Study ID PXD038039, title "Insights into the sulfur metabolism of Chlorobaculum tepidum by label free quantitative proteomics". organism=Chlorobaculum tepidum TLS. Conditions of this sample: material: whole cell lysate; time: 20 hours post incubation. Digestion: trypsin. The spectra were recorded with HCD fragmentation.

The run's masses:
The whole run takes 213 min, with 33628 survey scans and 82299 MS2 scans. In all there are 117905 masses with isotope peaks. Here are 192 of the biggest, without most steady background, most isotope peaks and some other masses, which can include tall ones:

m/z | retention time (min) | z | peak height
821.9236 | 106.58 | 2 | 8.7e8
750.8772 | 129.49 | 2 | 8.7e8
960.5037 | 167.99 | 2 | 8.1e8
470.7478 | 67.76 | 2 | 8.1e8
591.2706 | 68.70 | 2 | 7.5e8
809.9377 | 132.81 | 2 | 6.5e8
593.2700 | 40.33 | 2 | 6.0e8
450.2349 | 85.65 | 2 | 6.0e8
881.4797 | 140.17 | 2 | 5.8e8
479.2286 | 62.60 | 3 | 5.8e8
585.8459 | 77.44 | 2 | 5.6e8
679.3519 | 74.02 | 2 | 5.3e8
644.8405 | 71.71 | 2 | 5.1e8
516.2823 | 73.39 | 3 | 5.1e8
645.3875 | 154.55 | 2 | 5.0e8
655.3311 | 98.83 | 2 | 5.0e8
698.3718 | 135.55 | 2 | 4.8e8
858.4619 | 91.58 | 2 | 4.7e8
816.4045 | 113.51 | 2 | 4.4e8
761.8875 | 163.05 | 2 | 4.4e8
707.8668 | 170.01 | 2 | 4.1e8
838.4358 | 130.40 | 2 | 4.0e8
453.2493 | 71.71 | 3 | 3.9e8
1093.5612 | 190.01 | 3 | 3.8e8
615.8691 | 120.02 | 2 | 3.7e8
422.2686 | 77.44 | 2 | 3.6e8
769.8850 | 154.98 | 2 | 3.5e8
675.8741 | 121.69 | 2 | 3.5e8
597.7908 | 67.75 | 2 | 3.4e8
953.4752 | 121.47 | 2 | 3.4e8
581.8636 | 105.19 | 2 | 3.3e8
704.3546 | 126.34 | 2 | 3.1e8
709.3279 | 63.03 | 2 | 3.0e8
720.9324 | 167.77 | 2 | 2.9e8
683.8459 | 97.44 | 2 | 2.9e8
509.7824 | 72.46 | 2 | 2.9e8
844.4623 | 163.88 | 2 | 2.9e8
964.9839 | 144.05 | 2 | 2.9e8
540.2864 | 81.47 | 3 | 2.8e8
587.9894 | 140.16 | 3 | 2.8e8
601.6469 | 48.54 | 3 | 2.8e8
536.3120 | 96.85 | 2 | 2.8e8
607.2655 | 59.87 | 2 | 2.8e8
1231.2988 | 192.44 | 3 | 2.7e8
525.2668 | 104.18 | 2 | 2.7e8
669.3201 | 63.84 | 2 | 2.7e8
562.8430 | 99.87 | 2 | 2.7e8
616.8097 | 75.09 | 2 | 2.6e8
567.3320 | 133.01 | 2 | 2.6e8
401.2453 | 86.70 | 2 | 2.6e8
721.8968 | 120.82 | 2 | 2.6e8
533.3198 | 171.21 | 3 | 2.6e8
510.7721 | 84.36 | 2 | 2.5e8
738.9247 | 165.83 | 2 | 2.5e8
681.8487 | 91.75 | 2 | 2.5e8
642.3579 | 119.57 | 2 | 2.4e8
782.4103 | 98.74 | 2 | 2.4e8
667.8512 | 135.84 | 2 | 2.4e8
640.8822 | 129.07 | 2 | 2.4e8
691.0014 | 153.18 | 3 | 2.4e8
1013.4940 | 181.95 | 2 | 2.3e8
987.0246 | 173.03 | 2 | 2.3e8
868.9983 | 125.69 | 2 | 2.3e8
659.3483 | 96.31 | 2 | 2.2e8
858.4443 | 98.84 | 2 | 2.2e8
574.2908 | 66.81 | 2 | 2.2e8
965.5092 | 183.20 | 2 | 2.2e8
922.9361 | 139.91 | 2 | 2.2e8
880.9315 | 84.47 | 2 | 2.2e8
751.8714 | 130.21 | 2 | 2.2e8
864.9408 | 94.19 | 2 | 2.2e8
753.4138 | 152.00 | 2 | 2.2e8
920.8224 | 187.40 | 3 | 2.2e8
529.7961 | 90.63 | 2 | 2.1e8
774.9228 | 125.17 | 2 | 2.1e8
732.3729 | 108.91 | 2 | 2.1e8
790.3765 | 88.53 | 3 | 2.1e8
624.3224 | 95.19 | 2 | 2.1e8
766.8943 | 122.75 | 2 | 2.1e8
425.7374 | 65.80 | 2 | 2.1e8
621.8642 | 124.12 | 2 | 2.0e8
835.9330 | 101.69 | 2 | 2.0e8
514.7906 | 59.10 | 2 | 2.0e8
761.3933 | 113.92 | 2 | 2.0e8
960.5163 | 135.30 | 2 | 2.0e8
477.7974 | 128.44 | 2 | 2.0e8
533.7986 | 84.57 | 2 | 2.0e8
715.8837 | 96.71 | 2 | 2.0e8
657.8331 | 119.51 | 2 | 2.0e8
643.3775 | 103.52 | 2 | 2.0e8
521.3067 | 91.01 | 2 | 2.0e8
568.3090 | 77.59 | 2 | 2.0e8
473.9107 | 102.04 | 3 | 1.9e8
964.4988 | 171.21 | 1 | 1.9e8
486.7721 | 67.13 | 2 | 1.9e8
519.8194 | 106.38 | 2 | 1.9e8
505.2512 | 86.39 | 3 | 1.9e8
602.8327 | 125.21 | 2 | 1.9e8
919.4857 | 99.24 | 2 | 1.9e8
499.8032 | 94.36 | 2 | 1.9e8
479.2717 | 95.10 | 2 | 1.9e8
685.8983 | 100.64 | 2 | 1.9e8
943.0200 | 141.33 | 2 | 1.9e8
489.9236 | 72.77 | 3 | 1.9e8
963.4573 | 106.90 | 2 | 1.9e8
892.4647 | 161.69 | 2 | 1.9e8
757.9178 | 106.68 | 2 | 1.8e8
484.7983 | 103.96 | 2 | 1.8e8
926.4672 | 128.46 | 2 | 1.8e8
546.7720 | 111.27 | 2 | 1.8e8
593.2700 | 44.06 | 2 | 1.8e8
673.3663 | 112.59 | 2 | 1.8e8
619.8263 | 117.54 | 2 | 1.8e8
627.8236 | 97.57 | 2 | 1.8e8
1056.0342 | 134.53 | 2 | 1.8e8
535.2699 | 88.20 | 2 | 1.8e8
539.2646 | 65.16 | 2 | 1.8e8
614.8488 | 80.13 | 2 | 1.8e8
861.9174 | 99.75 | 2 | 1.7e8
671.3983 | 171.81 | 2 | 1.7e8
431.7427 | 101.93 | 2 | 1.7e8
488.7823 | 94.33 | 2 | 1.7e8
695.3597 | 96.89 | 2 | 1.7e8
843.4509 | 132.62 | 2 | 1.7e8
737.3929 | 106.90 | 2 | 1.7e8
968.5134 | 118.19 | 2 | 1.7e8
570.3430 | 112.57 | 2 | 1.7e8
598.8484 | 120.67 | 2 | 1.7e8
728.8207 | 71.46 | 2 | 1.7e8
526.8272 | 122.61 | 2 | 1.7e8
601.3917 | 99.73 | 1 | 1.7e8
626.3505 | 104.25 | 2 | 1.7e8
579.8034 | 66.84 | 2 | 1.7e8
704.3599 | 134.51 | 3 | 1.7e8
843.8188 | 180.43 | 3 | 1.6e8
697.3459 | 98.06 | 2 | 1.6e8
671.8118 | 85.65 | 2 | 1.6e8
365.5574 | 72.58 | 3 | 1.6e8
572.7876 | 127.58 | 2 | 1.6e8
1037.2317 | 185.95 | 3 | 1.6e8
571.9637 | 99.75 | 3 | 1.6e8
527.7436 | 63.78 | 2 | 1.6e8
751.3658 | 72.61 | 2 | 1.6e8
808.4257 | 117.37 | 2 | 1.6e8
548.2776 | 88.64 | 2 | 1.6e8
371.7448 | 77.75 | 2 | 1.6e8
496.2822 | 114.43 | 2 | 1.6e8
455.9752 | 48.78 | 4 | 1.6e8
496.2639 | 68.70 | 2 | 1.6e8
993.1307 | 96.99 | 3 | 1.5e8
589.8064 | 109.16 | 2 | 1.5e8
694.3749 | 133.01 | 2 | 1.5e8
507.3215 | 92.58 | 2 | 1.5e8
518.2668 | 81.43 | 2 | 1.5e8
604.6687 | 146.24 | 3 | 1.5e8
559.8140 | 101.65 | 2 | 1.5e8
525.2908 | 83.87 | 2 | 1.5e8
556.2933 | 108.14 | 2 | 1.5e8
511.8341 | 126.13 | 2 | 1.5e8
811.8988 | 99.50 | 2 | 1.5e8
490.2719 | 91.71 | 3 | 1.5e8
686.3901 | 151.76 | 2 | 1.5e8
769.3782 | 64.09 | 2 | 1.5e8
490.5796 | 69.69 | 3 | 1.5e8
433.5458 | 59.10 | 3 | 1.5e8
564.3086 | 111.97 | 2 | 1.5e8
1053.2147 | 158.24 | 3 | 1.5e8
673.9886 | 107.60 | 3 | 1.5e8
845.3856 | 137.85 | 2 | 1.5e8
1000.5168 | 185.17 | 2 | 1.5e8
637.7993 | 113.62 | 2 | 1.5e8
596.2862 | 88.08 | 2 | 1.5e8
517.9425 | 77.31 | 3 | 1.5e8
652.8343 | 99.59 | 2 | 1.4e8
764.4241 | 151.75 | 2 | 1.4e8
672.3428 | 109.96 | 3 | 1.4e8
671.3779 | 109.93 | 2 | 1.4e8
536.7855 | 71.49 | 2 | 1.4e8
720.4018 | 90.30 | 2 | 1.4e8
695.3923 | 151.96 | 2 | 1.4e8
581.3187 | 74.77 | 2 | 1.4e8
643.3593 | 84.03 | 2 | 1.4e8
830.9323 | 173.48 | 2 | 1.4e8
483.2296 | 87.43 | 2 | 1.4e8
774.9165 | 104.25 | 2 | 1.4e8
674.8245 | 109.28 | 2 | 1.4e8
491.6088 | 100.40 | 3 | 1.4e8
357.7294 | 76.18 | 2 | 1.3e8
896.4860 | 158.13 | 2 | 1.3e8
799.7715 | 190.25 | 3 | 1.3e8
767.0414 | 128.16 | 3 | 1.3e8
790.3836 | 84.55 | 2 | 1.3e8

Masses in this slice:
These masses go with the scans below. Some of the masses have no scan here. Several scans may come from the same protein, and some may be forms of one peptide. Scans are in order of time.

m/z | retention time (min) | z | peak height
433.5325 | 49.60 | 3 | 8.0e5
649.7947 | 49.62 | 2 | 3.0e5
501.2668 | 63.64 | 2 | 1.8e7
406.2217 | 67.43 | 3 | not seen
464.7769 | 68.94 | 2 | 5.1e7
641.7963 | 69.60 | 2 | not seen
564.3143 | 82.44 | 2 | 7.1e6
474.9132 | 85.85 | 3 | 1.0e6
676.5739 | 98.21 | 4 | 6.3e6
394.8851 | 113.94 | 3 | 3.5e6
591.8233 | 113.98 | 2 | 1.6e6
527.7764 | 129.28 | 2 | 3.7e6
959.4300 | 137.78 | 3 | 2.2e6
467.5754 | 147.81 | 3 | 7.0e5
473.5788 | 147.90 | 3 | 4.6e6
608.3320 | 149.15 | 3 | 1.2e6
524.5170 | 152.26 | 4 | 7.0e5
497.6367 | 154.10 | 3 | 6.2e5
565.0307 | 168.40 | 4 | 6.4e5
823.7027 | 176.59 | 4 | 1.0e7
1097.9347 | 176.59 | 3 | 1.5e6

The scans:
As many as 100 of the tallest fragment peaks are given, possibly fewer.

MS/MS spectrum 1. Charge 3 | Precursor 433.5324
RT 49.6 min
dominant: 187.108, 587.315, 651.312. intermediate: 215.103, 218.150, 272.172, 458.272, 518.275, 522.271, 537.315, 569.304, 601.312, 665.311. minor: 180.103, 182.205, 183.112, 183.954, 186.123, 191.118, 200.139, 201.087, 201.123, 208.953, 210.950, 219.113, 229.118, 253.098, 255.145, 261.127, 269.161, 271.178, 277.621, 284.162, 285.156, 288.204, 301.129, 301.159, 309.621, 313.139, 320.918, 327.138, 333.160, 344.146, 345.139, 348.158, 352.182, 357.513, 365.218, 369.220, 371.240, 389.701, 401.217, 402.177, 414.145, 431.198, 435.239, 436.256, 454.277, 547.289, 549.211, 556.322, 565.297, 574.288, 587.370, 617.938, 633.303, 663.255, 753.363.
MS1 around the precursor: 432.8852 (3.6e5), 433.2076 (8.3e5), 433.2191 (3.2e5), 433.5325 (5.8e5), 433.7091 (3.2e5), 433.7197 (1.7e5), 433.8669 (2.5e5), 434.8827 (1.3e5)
Candidate: YHTM[+15.9949]NAEAFAK, 90%
Source protein: Methionine--tRNA ligase (metG, P59077)
Peaks accounted for: 218.150 y2, 301.129 b2, 201.123 y2-17, 365.218 y3, 436.256 y4, 663.255 b5, 565.297 y5, 402.177 b3, 200.139 y2-18, 549.211 b4, 547.289 y5-18, 183.112 y3(2+)
Likely also present: DVESM[+15.9949]IR, 2+, precursor 433.21. Ions: 215.103 b2, 288.204 y2, 344.146 b3, 435.239 y3, 522.271 y4, 651.312 y5

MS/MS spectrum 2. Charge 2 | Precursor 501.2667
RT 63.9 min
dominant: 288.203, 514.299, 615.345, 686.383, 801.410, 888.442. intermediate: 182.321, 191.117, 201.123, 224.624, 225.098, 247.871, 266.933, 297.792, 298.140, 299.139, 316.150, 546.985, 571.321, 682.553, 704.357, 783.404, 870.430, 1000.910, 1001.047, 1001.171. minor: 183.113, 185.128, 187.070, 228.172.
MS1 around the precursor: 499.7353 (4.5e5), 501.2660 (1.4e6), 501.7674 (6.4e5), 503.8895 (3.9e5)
Candidate: LSDATPELR, 99%
Source protein: Methionine--tRNA ligase (metG, P59077)
Peaks accounted for: 888.442 y8, 801.410 y7, 514.299 y4, 686.383 y6, 288.203 y2, 615.345 y5, 201.123 b2, 316.150 b3, 870.430 y8-18, 783.404 y7-18, 298.140 b3-18, 183.113 b2-18, 187.070 internal DA

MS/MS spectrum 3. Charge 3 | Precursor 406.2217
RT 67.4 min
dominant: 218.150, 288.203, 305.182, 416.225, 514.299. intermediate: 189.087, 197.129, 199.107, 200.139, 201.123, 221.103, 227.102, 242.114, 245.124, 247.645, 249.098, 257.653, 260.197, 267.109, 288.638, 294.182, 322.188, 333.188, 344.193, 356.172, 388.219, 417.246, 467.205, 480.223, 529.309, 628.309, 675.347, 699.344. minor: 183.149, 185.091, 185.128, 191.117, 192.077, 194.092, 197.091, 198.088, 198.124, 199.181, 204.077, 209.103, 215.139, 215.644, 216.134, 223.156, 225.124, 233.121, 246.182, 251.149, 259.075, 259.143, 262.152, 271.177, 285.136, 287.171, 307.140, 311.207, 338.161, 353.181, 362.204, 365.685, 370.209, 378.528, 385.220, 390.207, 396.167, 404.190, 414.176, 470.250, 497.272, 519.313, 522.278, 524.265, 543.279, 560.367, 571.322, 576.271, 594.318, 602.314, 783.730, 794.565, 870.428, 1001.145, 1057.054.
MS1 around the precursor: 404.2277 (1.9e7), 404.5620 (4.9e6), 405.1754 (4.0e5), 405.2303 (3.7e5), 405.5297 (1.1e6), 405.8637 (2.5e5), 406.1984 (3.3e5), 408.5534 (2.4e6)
Candidate: SKLSDATPELR, 98%
Source protein: Methionine--tRNA ligase (metG, P59077)
Peaks accounted for: 514.299 y4, 288.203 y2, 257.653 y4(2+), 417.246 y3, 199.107 b2-17, 271.177 y2-17, 870.428 y8-18, 602.314 b6, 216.134 b2, 311.207 b3-18, 497.272 y4-17, 198.124 b2-18

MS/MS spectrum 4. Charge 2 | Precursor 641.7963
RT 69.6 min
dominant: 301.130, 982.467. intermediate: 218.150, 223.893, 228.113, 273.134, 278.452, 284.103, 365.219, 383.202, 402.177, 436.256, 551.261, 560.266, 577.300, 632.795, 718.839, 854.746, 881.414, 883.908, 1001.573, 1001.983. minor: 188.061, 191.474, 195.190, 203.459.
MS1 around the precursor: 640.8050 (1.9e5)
Compared with scan 1, this peptide measures about 16.00 Da lighter. The peaks in common include that scan's b2, b3, y2, y3 and y4.
Candidate: YHTMNAEAFAK, 99%
Source protein: Methionine--tRNA ligase (metG, P59077)
Peaks accounted for: 301.130 b2, 982.467 y9, 551.261 y10-18(2+), 273.134 a2, 402.177 b3, 560.266 y10(2+), 632.795 prec-18(2+), 881.414 y8, 365.219 y3, 436.256 y4, 218.150 y2

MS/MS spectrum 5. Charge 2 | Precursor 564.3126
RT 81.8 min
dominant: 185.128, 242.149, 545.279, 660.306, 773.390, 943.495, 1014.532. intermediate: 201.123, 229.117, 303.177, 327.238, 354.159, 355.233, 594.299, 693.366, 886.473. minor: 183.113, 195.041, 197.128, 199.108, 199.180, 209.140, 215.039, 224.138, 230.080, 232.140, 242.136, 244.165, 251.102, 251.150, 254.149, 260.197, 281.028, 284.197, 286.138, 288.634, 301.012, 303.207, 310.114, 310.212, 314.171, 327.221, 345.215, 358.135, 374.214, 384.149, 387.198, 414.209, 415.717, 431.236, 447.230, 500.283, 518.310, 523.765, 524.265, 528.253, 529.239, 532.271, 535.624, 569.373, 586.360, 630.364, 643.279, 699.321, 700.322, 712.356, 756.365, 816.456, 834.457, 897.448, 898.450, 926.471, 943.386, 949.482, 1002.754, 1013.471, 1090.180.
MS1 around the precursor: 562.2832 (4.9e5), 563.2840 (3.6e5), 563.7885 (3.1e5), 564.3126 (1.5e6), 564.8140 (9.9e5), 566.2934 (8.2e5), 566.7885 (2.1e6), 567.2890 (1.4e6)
Candidate: IAGLLDNQAGR, 99%
Source protein: tRNA(Ile)-lysidine synthase (tilS, Q8KC15)
Peaks accounted for: 773.390 y7, 943.495 y9, 660.306 y6, 242.149 b3, 1014.532 y10, 545.279 y5, 185.128 b2, 327.238 a4, 201.123 internal LD-28, 229.117 internal LD, 886.473 y8, 355.233 b4, 303.177 y3, 232.140 y2, 387.198 y7(2+), 431.236 y4, 528.253 y5-17, 756.365 y7-17, 926.471 y9-17, 284.197 internal GLL, 414.209 y4-17, 358.135 internal DNQ, 643.279 y6-17, 224.138 b3-18

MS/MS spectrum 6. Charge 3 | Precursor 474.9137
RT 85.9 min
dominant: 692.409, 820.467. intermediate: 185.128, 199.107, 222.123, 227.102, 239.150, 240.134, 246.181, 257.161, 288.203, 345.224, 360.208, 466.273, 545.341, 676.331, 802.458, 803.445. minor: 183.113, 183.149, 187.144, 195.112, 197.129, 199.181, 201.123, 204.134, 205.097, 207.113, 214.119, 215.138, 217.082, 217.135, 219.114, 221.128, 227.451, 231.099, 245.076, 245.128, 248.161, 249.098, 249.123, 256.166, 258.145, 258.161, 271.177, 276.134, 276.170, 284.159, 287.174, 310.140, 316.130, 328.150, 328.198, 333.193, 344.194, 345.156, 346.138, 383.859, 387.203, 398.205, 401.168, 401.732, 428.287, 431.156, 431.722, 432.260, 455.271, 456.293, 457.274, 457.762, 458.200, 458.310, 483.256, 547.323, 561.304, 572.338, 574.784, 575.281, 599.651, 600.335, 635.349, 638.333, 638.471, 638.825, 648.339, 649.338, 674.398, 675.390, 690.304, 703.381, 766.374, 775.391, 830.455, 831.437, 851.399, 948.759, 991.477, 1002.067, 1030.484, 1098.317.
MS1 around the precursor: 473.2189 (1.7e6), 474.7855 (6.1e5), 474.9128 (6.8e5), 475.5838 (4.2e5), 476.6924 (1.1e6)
Candidate: FKKDEVDEWVK, 90%
Source protein: VrlI protein (CT0674, Q8KEL4)
Peaks accounted for: 676.331 y5, 246.181 y2, 432.260 y3, 991.477 b8, 258.161 b2-18, 561.304 y4, 638.333 y10(2+), 775.391 y6, 431.722 b7(2+), 648.339 b5, 276.170 b2, 638.825 b10(2+)
Likely also present: KQFSLGIR, 2+, precursor 474.79. Ions: 257.161 b2, 288.203 y2, 345.224 y3, 458.310 y4, 545.341 y5, 692.409 y6, 820.467 y7

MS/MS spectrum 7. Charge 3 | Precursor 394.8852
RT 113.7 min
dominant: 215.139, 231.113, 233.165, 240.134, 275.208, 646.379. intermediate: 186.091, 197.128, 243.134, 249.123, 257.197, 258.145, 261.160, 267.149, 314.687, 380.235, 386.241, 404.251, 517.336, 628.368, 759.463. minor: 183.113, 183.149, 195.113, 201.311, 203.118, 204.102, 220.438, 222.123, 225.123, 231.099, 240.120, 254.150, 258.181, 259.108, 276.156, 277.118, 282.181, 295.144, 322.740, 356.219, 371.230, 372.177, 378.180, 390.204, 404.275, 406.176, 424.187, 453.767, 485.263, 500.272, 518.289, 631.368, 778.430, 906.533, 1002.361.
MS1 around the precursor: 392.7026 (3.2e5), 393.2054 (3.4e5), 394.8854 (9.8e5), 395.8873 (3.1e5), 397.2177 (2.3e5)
Candidate: EFFLEIEKK, 99%
Source protein: Methionine--tRNA ligase (metG, P59077)
Peaks accounted for: 646.379 y5, 275.208 y2, 517.336 y4, 249.123 a2, 386.241 y3-18, 759.463 y6, 628.368 y5-18, 404.251 y3, 314.687 y5-18(2+), 380.235 y6(2+), 257.197 y2-18, 277.118 b2, 390.204 internal FLE, 372.177 internal EIE, 259.108 b2-18, 258.181 y2-17, 500.272 internal EIEK, 485.263 internal LEIE, 371.230 y6-18(2+), 406.176 b3-18, 906.533 y7, 424.187 b3, 356.219 internal LEI, 453.767 y7(2+)

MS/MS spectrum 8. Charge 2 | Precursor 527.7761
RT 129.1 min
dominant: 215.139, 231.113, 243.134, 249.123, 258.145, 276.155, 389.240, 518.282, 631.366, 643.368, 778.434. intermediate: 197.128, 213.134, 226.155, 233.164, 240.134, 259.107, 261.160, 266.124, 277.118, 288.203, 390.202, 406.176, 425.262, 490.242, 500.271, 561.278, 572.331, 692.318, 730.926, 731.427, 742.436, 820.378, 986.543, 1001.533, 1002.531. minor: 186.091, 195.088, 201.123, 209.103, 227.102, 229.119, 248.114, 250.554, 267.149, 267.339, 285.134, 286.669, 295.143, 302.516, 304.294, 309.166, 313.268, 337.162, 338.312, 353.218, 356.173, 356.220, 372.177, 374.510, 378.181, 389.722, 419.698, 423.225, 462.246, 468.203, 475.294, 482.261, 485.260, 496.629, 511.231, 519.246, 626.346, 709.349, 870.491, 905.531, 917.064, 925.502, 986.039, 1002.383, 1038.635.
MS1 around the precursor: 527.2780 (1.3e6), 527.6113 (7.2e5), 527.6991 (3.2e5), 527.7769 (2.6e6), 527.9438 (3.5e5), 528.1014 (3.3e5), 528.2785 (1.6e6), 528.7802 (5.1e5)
Compared with scan 7, this peptide measures about 128.10 Da lighter. Shared peaks include that scan's b2. Moved by the same mass: scan 7's y3 to 276.155 (y2 here), y4 to 389.240 (y3 here), y5 to 518.282 (y4 here), y6 to 631.366 (y5 here), y7 to 778.434 (y6 here).
Candidate: EFFLEIEK, 99%
Source protein: Methionine--tRNA ligase (metG, P59077)
Peaks accounted for: 631.366 y5, 778.434 y6, 249.123 a2, 518.282 y4, 276.155 y2, 389.240 y3, 258.145 y2-18, 500.271 y4-18, 390.202 internal FLE, 406.176 b3-18, 233.164 internal FL-28, 261.160 internal FL, 277.118 b2, 259.107 b2-18, 267.149 internal FF-28, 356.220 internal LEI, 925.502 y7, 485.260 internal LEIE, 389.722 y6(2+), 372.177 internal EIE, 295.143 internal FF
Likely also present: ELAGHAMQVAFHLR, 3+, precursor 527.28. Ions: 243.134 b2, 288.203 y2, 425.262 y3, 572.331 y4, 643.368 y5, 742.436 y6, 870.491 y7, 1001.533 y8

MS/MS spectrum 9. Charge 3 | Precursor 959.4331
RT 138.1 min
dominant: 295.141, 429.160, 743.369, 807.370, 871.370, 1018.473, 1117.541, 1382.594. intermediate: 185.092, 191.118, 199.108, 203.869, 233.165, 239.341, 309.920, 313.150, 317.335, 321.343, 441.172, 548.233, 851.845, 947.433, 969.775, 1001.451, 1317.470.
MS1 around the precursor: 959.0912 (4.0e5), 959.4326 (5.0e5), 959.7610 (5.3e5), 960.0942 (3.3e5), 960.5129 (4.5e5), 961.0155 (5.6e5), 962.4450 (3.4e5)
Candidate: unidentified

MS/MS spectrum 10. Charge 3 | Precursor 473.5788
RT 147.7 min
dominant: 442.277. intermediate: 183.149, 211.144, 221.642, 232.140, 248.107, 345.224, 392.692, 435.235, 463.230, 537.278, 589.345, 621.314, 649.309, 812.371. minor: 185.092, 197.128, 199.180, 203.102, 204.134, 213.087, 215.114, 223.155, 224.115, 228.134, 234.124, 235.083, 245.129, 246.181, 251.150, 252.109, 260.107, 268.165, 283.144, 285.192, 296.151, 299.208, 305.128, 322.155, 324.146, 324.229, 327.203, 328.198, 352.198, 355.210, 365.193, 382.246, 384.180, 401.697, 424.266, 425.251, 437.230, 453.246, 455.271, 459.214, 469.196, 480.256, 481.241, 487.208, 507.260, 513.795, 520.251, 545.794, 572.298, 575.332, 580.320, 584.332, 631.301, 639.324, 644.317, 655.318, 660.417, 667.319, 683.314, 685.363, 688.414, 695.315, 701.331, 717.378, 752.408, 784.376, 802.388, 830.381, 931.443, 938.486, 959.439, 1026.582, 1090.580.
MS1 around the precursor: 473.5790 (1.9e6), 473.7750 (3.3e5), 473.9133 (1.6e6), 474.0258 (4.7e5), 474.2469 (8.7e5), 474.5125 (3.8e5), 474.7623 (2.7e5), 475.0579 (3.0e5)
Candidate: ETLHWYFPLGR, 99%
Source protein: Methionine--tRNA ligase (metG, P59077)
Peaks accounted for: 442.277 y4, 463.230 b4-18, 345.224 y3, 649.309 b5-18, 812.371 b6-18, 221.642 y4(2+), 183.149 internal PL-28, 211.144 internal PL, 232.140 y2, 589.345 y5, 425.251 y4-17, 667.319 b5, 830.381 b6, 424.266 y4-18, 938.486 y7, 481.241 b4, 752.408 y6, 251.150 internal LH, 215.114 y2-17, 324.146 internal HW, 328.198 y3-17, 639.324 a5, 959.439 b7-18, 437.230 internal LHW, 802.388 a6, 352.198 internal TLH, 223.155 internal LH-28, 296.151 internal HW-28, 268.165 internal PLG, 487.208 internal HWY, 213.087 b2-18, 453.246 a4, 245.129 internal FP, 203.102 a2

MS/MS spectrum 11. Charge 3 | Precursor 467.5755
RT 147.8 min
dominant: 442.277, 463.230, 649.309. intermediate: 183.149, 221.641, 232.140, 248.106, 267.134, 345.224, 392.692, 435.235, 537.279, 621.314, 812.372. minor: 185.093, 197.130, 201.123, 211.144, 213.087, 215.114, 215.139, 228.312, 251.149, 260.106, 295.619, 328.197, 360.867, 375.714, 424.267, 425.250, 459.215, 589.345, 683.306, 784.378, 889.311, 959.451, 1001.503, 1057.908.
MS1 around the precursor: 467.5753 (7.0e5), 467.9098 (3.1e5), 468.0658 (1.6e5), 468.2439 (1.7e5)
Relative to scan 10, this peptide measures about 18.01 Da lighter. The peaks in common include scan 10's y2, y3, y4, y4(2+) and y5. Moved by the same mass: that scan's b4 to 463.230, b5 to 649.309, b6 to 812.372.
Candidate: [-18.0106]-ETLHWYFPLGR, 70%
Source protein: Methionine--tRNA ligase (metG, P59077), if the peptide is right
Peaks accounted for: 442.277 y4, 463.230 b4, 649.309 b5, 812.372 b6, 345.224 y3, 621.314 a5, 435.235 a4, 221.641 y4(2+), 183.149 internal PL-28, 232.140 y2, 211.144 internal PL, 784.378 a6, 424.267 y4-18, 215.114 y2-17, 425.250 y4-17, 589.345 y5, 328.197 y3-17, 197.130 internal TL-18, 213.087 b2, 251.149 internal LH, 215.139 internal TL, 185.093 a2

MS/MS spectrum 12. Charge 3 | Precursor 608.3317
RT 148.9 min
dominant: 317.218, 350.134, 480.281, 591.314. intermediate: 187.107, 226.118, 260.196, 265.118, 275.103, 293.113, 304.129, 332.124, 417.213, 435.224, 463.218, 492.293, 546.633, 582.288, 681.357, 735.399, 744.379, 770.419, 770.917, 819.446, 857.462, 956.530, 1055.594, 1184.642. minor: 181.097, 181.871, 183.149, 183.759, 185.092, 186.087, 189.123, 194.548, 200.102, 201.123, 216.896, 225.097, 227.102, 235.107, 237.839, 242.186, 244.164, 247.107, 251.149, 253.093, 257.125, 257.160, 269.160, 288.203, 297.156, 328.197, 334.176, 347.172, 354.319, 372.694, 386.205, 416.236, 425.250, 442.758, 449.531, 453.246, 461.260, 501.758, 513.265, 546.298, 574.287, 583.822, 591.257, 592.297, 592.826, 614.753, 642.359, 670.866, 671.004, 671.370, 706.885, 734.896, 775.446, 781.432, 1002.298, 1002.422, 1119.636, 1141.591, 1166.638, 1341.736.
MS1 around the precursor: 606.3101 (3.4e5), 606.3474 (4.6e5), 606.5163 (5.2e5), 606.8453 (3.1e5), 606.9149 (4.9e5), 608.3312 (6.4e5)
Candidate: SVPAGAGVEVVLHDGFLR, 99%
Source protein: tRNA(Ile)-lysidine synthase (tilS, Q8KC15)
Peaks accounted for: 744.379 y6, 956.530 y8, 857.462 y7, 492.293 y4, 1184.642 y10, 1055.594 y9, 226.118 internal PAG, 546.633 y16(3+) 13C, 770.917 y15(2+) 13C, 770.419 y15(2+), 187.107 b2, 546.298 y16(3+), 734.896 y14(2+), 372.694 y6(2+), 671.370 y12(2+) 13C, 642.359 y11(2+), 297.156 internal PAGA, 288.203 y2, 453.246 internal PAGAGV, 592.826 y10(2+), 257.125 internal AGAG, 670.866 y12(2+), 1166.638 y10-18, 583.822 y10-18(2+), 186.087 internal GAG, 200.102 internal AGA

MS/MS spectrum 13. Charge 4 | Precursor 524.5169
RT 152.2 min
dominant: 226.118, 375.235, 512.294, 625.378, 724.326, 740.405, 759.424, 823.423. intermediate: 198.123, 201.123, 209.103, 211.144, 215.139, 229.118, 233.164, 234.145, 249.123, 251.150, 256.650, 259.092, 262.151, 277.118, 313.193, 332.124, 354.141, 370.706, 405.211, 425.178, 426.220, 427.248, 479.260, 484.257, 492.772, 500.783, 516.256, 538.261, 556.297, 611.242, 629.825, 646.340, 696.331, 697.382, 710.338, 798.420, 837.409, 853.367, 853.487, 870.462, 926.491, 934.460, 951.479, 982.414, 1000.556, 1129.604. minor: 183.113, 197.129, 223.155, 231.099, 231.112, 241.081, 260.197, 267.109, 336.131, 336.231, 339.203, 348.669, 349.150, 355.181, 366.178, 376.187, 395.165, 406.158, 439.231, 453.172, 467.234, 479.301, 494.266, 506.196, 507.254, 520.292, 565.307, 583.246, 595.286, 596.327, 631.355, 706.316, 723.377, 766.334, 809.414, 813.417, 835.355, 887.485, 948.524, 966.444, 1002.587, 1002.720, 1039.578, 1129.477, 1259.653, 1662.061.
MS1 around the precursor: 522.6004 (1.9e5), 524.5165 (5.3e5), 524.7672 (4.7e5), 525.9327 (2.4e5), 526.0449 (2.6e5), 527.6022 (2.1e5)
Candidate: ISEHAGELEEFIDLHISR, 99%
Source protein: tRNA(Ile)-lysidine synthase (tilS, Q8KC15)
Peaks accounted for: 740.405 y6, 724.326 b7, 512.294 y4, 625.378 y5, 375.235 y3, 427.248 y7(2+), 1000.556 y8, 853.487 y7, 262.151 y2, 256.650 y4(2+), 313.193 y5(2+), 500.783 y8(2+), 370.706 y6(2+), 249.123 internal EF-28, 354.141 internal SEH, 696.331 a7, 259.092 internal EE, 837.409 b8, 556.297 y9-18(2+), 209.103 internal HA, 425.178 internal SEHA, 201.123 b2, 1129.604 y9, 229.118 internal ID, 251.150 internal LH, 479.260 internal IDLH, 629.825 y10(2+), 538.261 b5, 277.118 internal EF, 366.178 internal DLH, 706.316 b7-18, 336.131 internal SEH-18, 267.109 internal EH, 395.165 internal EHAG, 565.307 y9(2+), 376.187 internal FID, 241.081 internal EE-18, 723.377 y6-17, 406.158 internal EEF, 595.286 b6, 223.155 internal LH-28, 809.414 a8, 183.113 b2-18, 966.444 b9, 231.099 internal EE-28

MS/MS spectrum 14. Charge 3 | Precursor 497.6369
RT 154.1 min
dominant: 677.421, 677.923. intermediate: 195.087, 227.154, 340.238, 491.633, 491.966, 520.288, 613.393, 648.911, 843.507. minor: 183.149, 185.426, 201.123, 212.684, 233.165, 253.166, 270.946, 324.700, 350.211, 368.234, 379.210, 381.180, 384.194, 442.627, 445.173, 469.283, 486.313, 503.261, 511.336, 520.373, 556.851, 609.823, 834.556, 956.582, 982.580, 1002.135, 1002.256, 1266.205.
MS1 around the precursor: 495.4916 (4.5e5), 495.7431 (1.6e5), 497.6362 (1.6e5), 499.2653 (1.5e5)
Candidate: HGAIIRPLLPFTR, 99%
Source protein: tRNA(Ile)-lysidine synthase (tilS, Q8KC15)
Peaks accounted for: 677.923 y12(2+) 13C, 677.421 y12(2+), 843.507 y7, 195.087 b2, 648.911 y11(2+), 613.393 y10(2+), 520.288 y4, 491.966 prec-17(3+), 491.633 prec-18(3+), 324.700 b6(2+), 486.313 b9(2+), 503.261 y4-17, 982.580 y8-17, 556.851 y9(2+), 379.210 b4

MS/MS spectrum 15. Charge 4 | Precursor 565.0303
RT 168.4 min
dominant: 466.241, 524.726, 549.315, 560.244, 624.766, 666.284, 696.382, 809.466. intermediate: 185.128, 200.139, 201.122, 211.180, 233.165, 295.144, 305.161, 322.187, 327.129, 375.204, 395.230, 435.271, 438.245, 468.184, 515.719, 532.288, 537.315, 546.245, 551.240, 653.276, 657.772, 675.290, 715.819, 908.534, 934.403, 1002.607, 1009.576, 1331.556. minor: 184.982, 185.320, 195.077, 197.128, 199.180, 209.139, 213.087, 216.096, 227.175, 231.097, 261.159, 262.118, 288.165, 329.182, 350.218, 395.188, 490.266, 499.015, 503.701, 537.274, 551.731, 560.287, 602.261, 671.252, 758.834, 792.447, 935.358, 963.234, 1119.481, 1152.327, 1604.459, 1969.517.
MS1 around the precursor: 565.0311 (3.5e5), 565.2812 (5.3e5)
Candidate: IATGHHSDDNAETVLFNLFR, 99%
Source protein: tRNA(Ile)-lysidine synthase (tilS, Q8KC15)
Peaks accounted for: 696.382 y5, 809.466 y6, 666.284 b13-18(2+), 549.315 y4, 560.244 b11(2+), 524.726 b10(2+), 624.766 b12(2+), 675.290 b13(2+), 322.187 y2, 435.271 y3, 551.240 b11-18(2+), 185.128 b2, 375.204 internal LFN, 908.534 y7, 1331.556 b13-18, 201.122 internal TV, 515.719 b10-18(2+), 934.403 b9, 715.819 b14-18(2+), 305.161 y2-17, 233.165 internal LF-28, 532.288 y4-17, 1009.576 y8, 551.731 b11-17(2+), 1119.481 b11, 213.087 internal ET-18, 792.447 y6-17, 262.118 internal FN, 231.097 internal ET, 261.159 internal LF

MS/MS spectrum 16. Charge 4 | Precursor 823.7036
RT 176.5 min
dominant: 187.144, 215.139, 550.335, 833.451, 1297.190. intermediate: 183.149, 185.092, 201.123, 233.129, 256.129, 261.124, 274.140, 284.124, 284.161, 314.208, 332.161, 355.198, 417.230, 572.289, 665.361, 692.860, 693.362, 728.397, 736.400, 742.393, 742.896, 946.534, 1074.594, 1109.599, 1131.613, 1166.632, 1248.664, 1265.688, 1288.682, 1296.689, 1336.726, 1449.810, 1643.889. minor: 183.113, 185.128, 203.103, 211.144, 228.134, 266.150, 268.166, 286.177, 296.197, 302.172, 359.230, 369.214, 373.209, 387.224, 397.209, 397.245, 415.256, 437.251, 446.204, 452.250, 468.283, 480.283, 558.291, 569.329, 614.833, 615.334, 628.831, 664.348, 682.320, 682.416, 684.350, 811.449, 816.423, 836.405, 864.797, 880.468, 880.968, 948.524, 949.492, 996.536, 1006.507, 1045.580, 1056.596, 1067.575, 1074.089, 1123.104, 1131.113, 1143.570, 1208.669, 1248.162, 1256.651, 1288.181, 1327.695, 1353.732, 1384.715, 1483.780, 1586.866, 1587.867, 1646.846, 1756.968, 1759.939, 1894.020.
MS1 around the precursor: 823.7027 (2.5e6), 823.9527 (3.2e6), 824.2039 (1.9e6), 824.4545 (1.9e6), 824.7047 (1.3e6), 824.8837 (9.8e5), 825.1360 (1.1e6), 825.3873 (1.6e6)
Candidate: TLVTTALPYANGPVHLGHLAGVYLPADIYVR, 99%
Source protein: Methionine--tRNA ligase (metG, P59077)
Peaks accounted for: 187.144 a2, 833.451 y7, 215.139 b2, 1297.190 y24(2+) 13C, 550.335 y4, 256.129 internal TTA-18, 1109.599 y9, 1296.689 y24(2+), 1336.726 y12, 1265.688 y11, 233.129 internal PY-28, 946.534 y8, 185.092 internal TT-18, 274.140 internal TTA, 1643.889 y15, 261.124 internal PY, 1131.613 y21(2+) 13C, 417.230 y7(2+), 183.149 internal LP-28, 314.208 b3, 201.123 internal VT, 1288.682 y24-17(2+) 13C, 665.361 y5, 728.397 b22(3+), 284.161 internal VTT-18, 1449.810 y13, 1074.594 y20(2+) 13C, 1248.664 y11-17, 736.400 y6, 284.124 internal PAD, 332.161 internal PYA, 1166.632 y22(2+), 387.224 internal TTAL, 1756.968 y16, 437.251 y3, 211.144 internal LP, 1074.089 y20(2+), 1288.181 y24-17(2+), 373.209 internal VTTA, 569.329 b6-18, 446.204 internal PYAN, 183.113 internal VT-18, 1131.113 y21(2+), 1248.162 y23(2+), 286.177 internal TAL, 1208.669 y10, 397.245 b4-18, 816.423 y7-17, 268.166 internal TAL-18, 1894.020 y17, 203.103 internal TT, 864.797 y24(3+), 397.209 internal LPAD, 415.256 b4, 1586.866 y14, 302.172 internal VTT, 296.197 b3-18, 1045.580 y19(2+), 682.416 b7-18, 185.128 internal AL, 228.134 internal AGV

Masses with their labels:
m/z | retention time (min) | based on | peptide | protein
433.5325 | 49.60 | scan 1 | YHTM[+15.9949]NAEAFAK | metG
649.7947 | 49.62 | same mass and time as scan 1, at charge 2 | YHTM[+15.9949]NAEAFAK | metG
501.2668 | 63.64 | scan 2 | LSDATPELR | metG
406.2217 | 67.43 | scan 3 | SKLSDATPELR | metG
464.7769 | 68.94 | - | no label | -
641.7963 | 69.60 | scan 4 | YHTMNAEAFAK | metG
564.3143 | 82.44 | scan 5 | IAGLLDNQAGR | tilS
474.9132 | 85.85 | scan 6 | FKKDEVDEWVK | VrlI protein (Q8KEL4)
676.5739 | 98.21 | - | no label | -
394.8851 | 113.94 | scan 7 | EFFLEIEKK | metG
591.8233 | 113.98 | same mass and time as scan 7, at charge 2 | EFFLEIEKK | metG
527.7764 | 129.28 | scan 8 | EFFLEIEK | metG
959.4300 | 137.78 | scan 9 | no label | -
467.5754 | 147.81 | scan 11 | [-18.0106]-ETLHWYFPLGR (uncertain) | metG, if the peptide is right
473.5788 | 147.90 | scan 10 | ETLHWYFPLGR | metG
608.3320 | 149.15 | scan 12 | SVPAGAGVEVVLHDGFLR | tilS
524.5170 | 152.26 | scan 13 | ISEHAGELEEFIDLHISR | tilS
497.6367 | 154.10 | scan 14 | HGAIIRPLLPFTR | tilS
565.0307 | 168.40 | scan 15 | IATGHHSDDNAETVLFNLFR | tilS
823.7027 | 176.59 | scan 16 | TLVTTALPYANGPVHLGHLAGVYLPADIYVR | metG
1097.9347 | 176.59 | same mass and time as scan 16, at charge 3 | TLVTTALPYANGPVHLGHLAGVYLPADIYVR | metG

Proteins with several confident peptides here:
- Scans 1, 2, 3, 4, 7, 8, 10 and 16: 7 peptides of Methionine--tRNA ligase (metG, P59077). These scans cover residues 8-38, 78-88, 110-118 and 177-198 of its 703 residues. Scan 11 may belong here too.
- Scans 5, 12, 13, 14 and 15: 5 peptides of tRNA(Ile)-lysidine synthase (tilS, Q8KC15). These scans cover residues 126-145, 159-171, 224-241 and 292-320 of its 331 residues.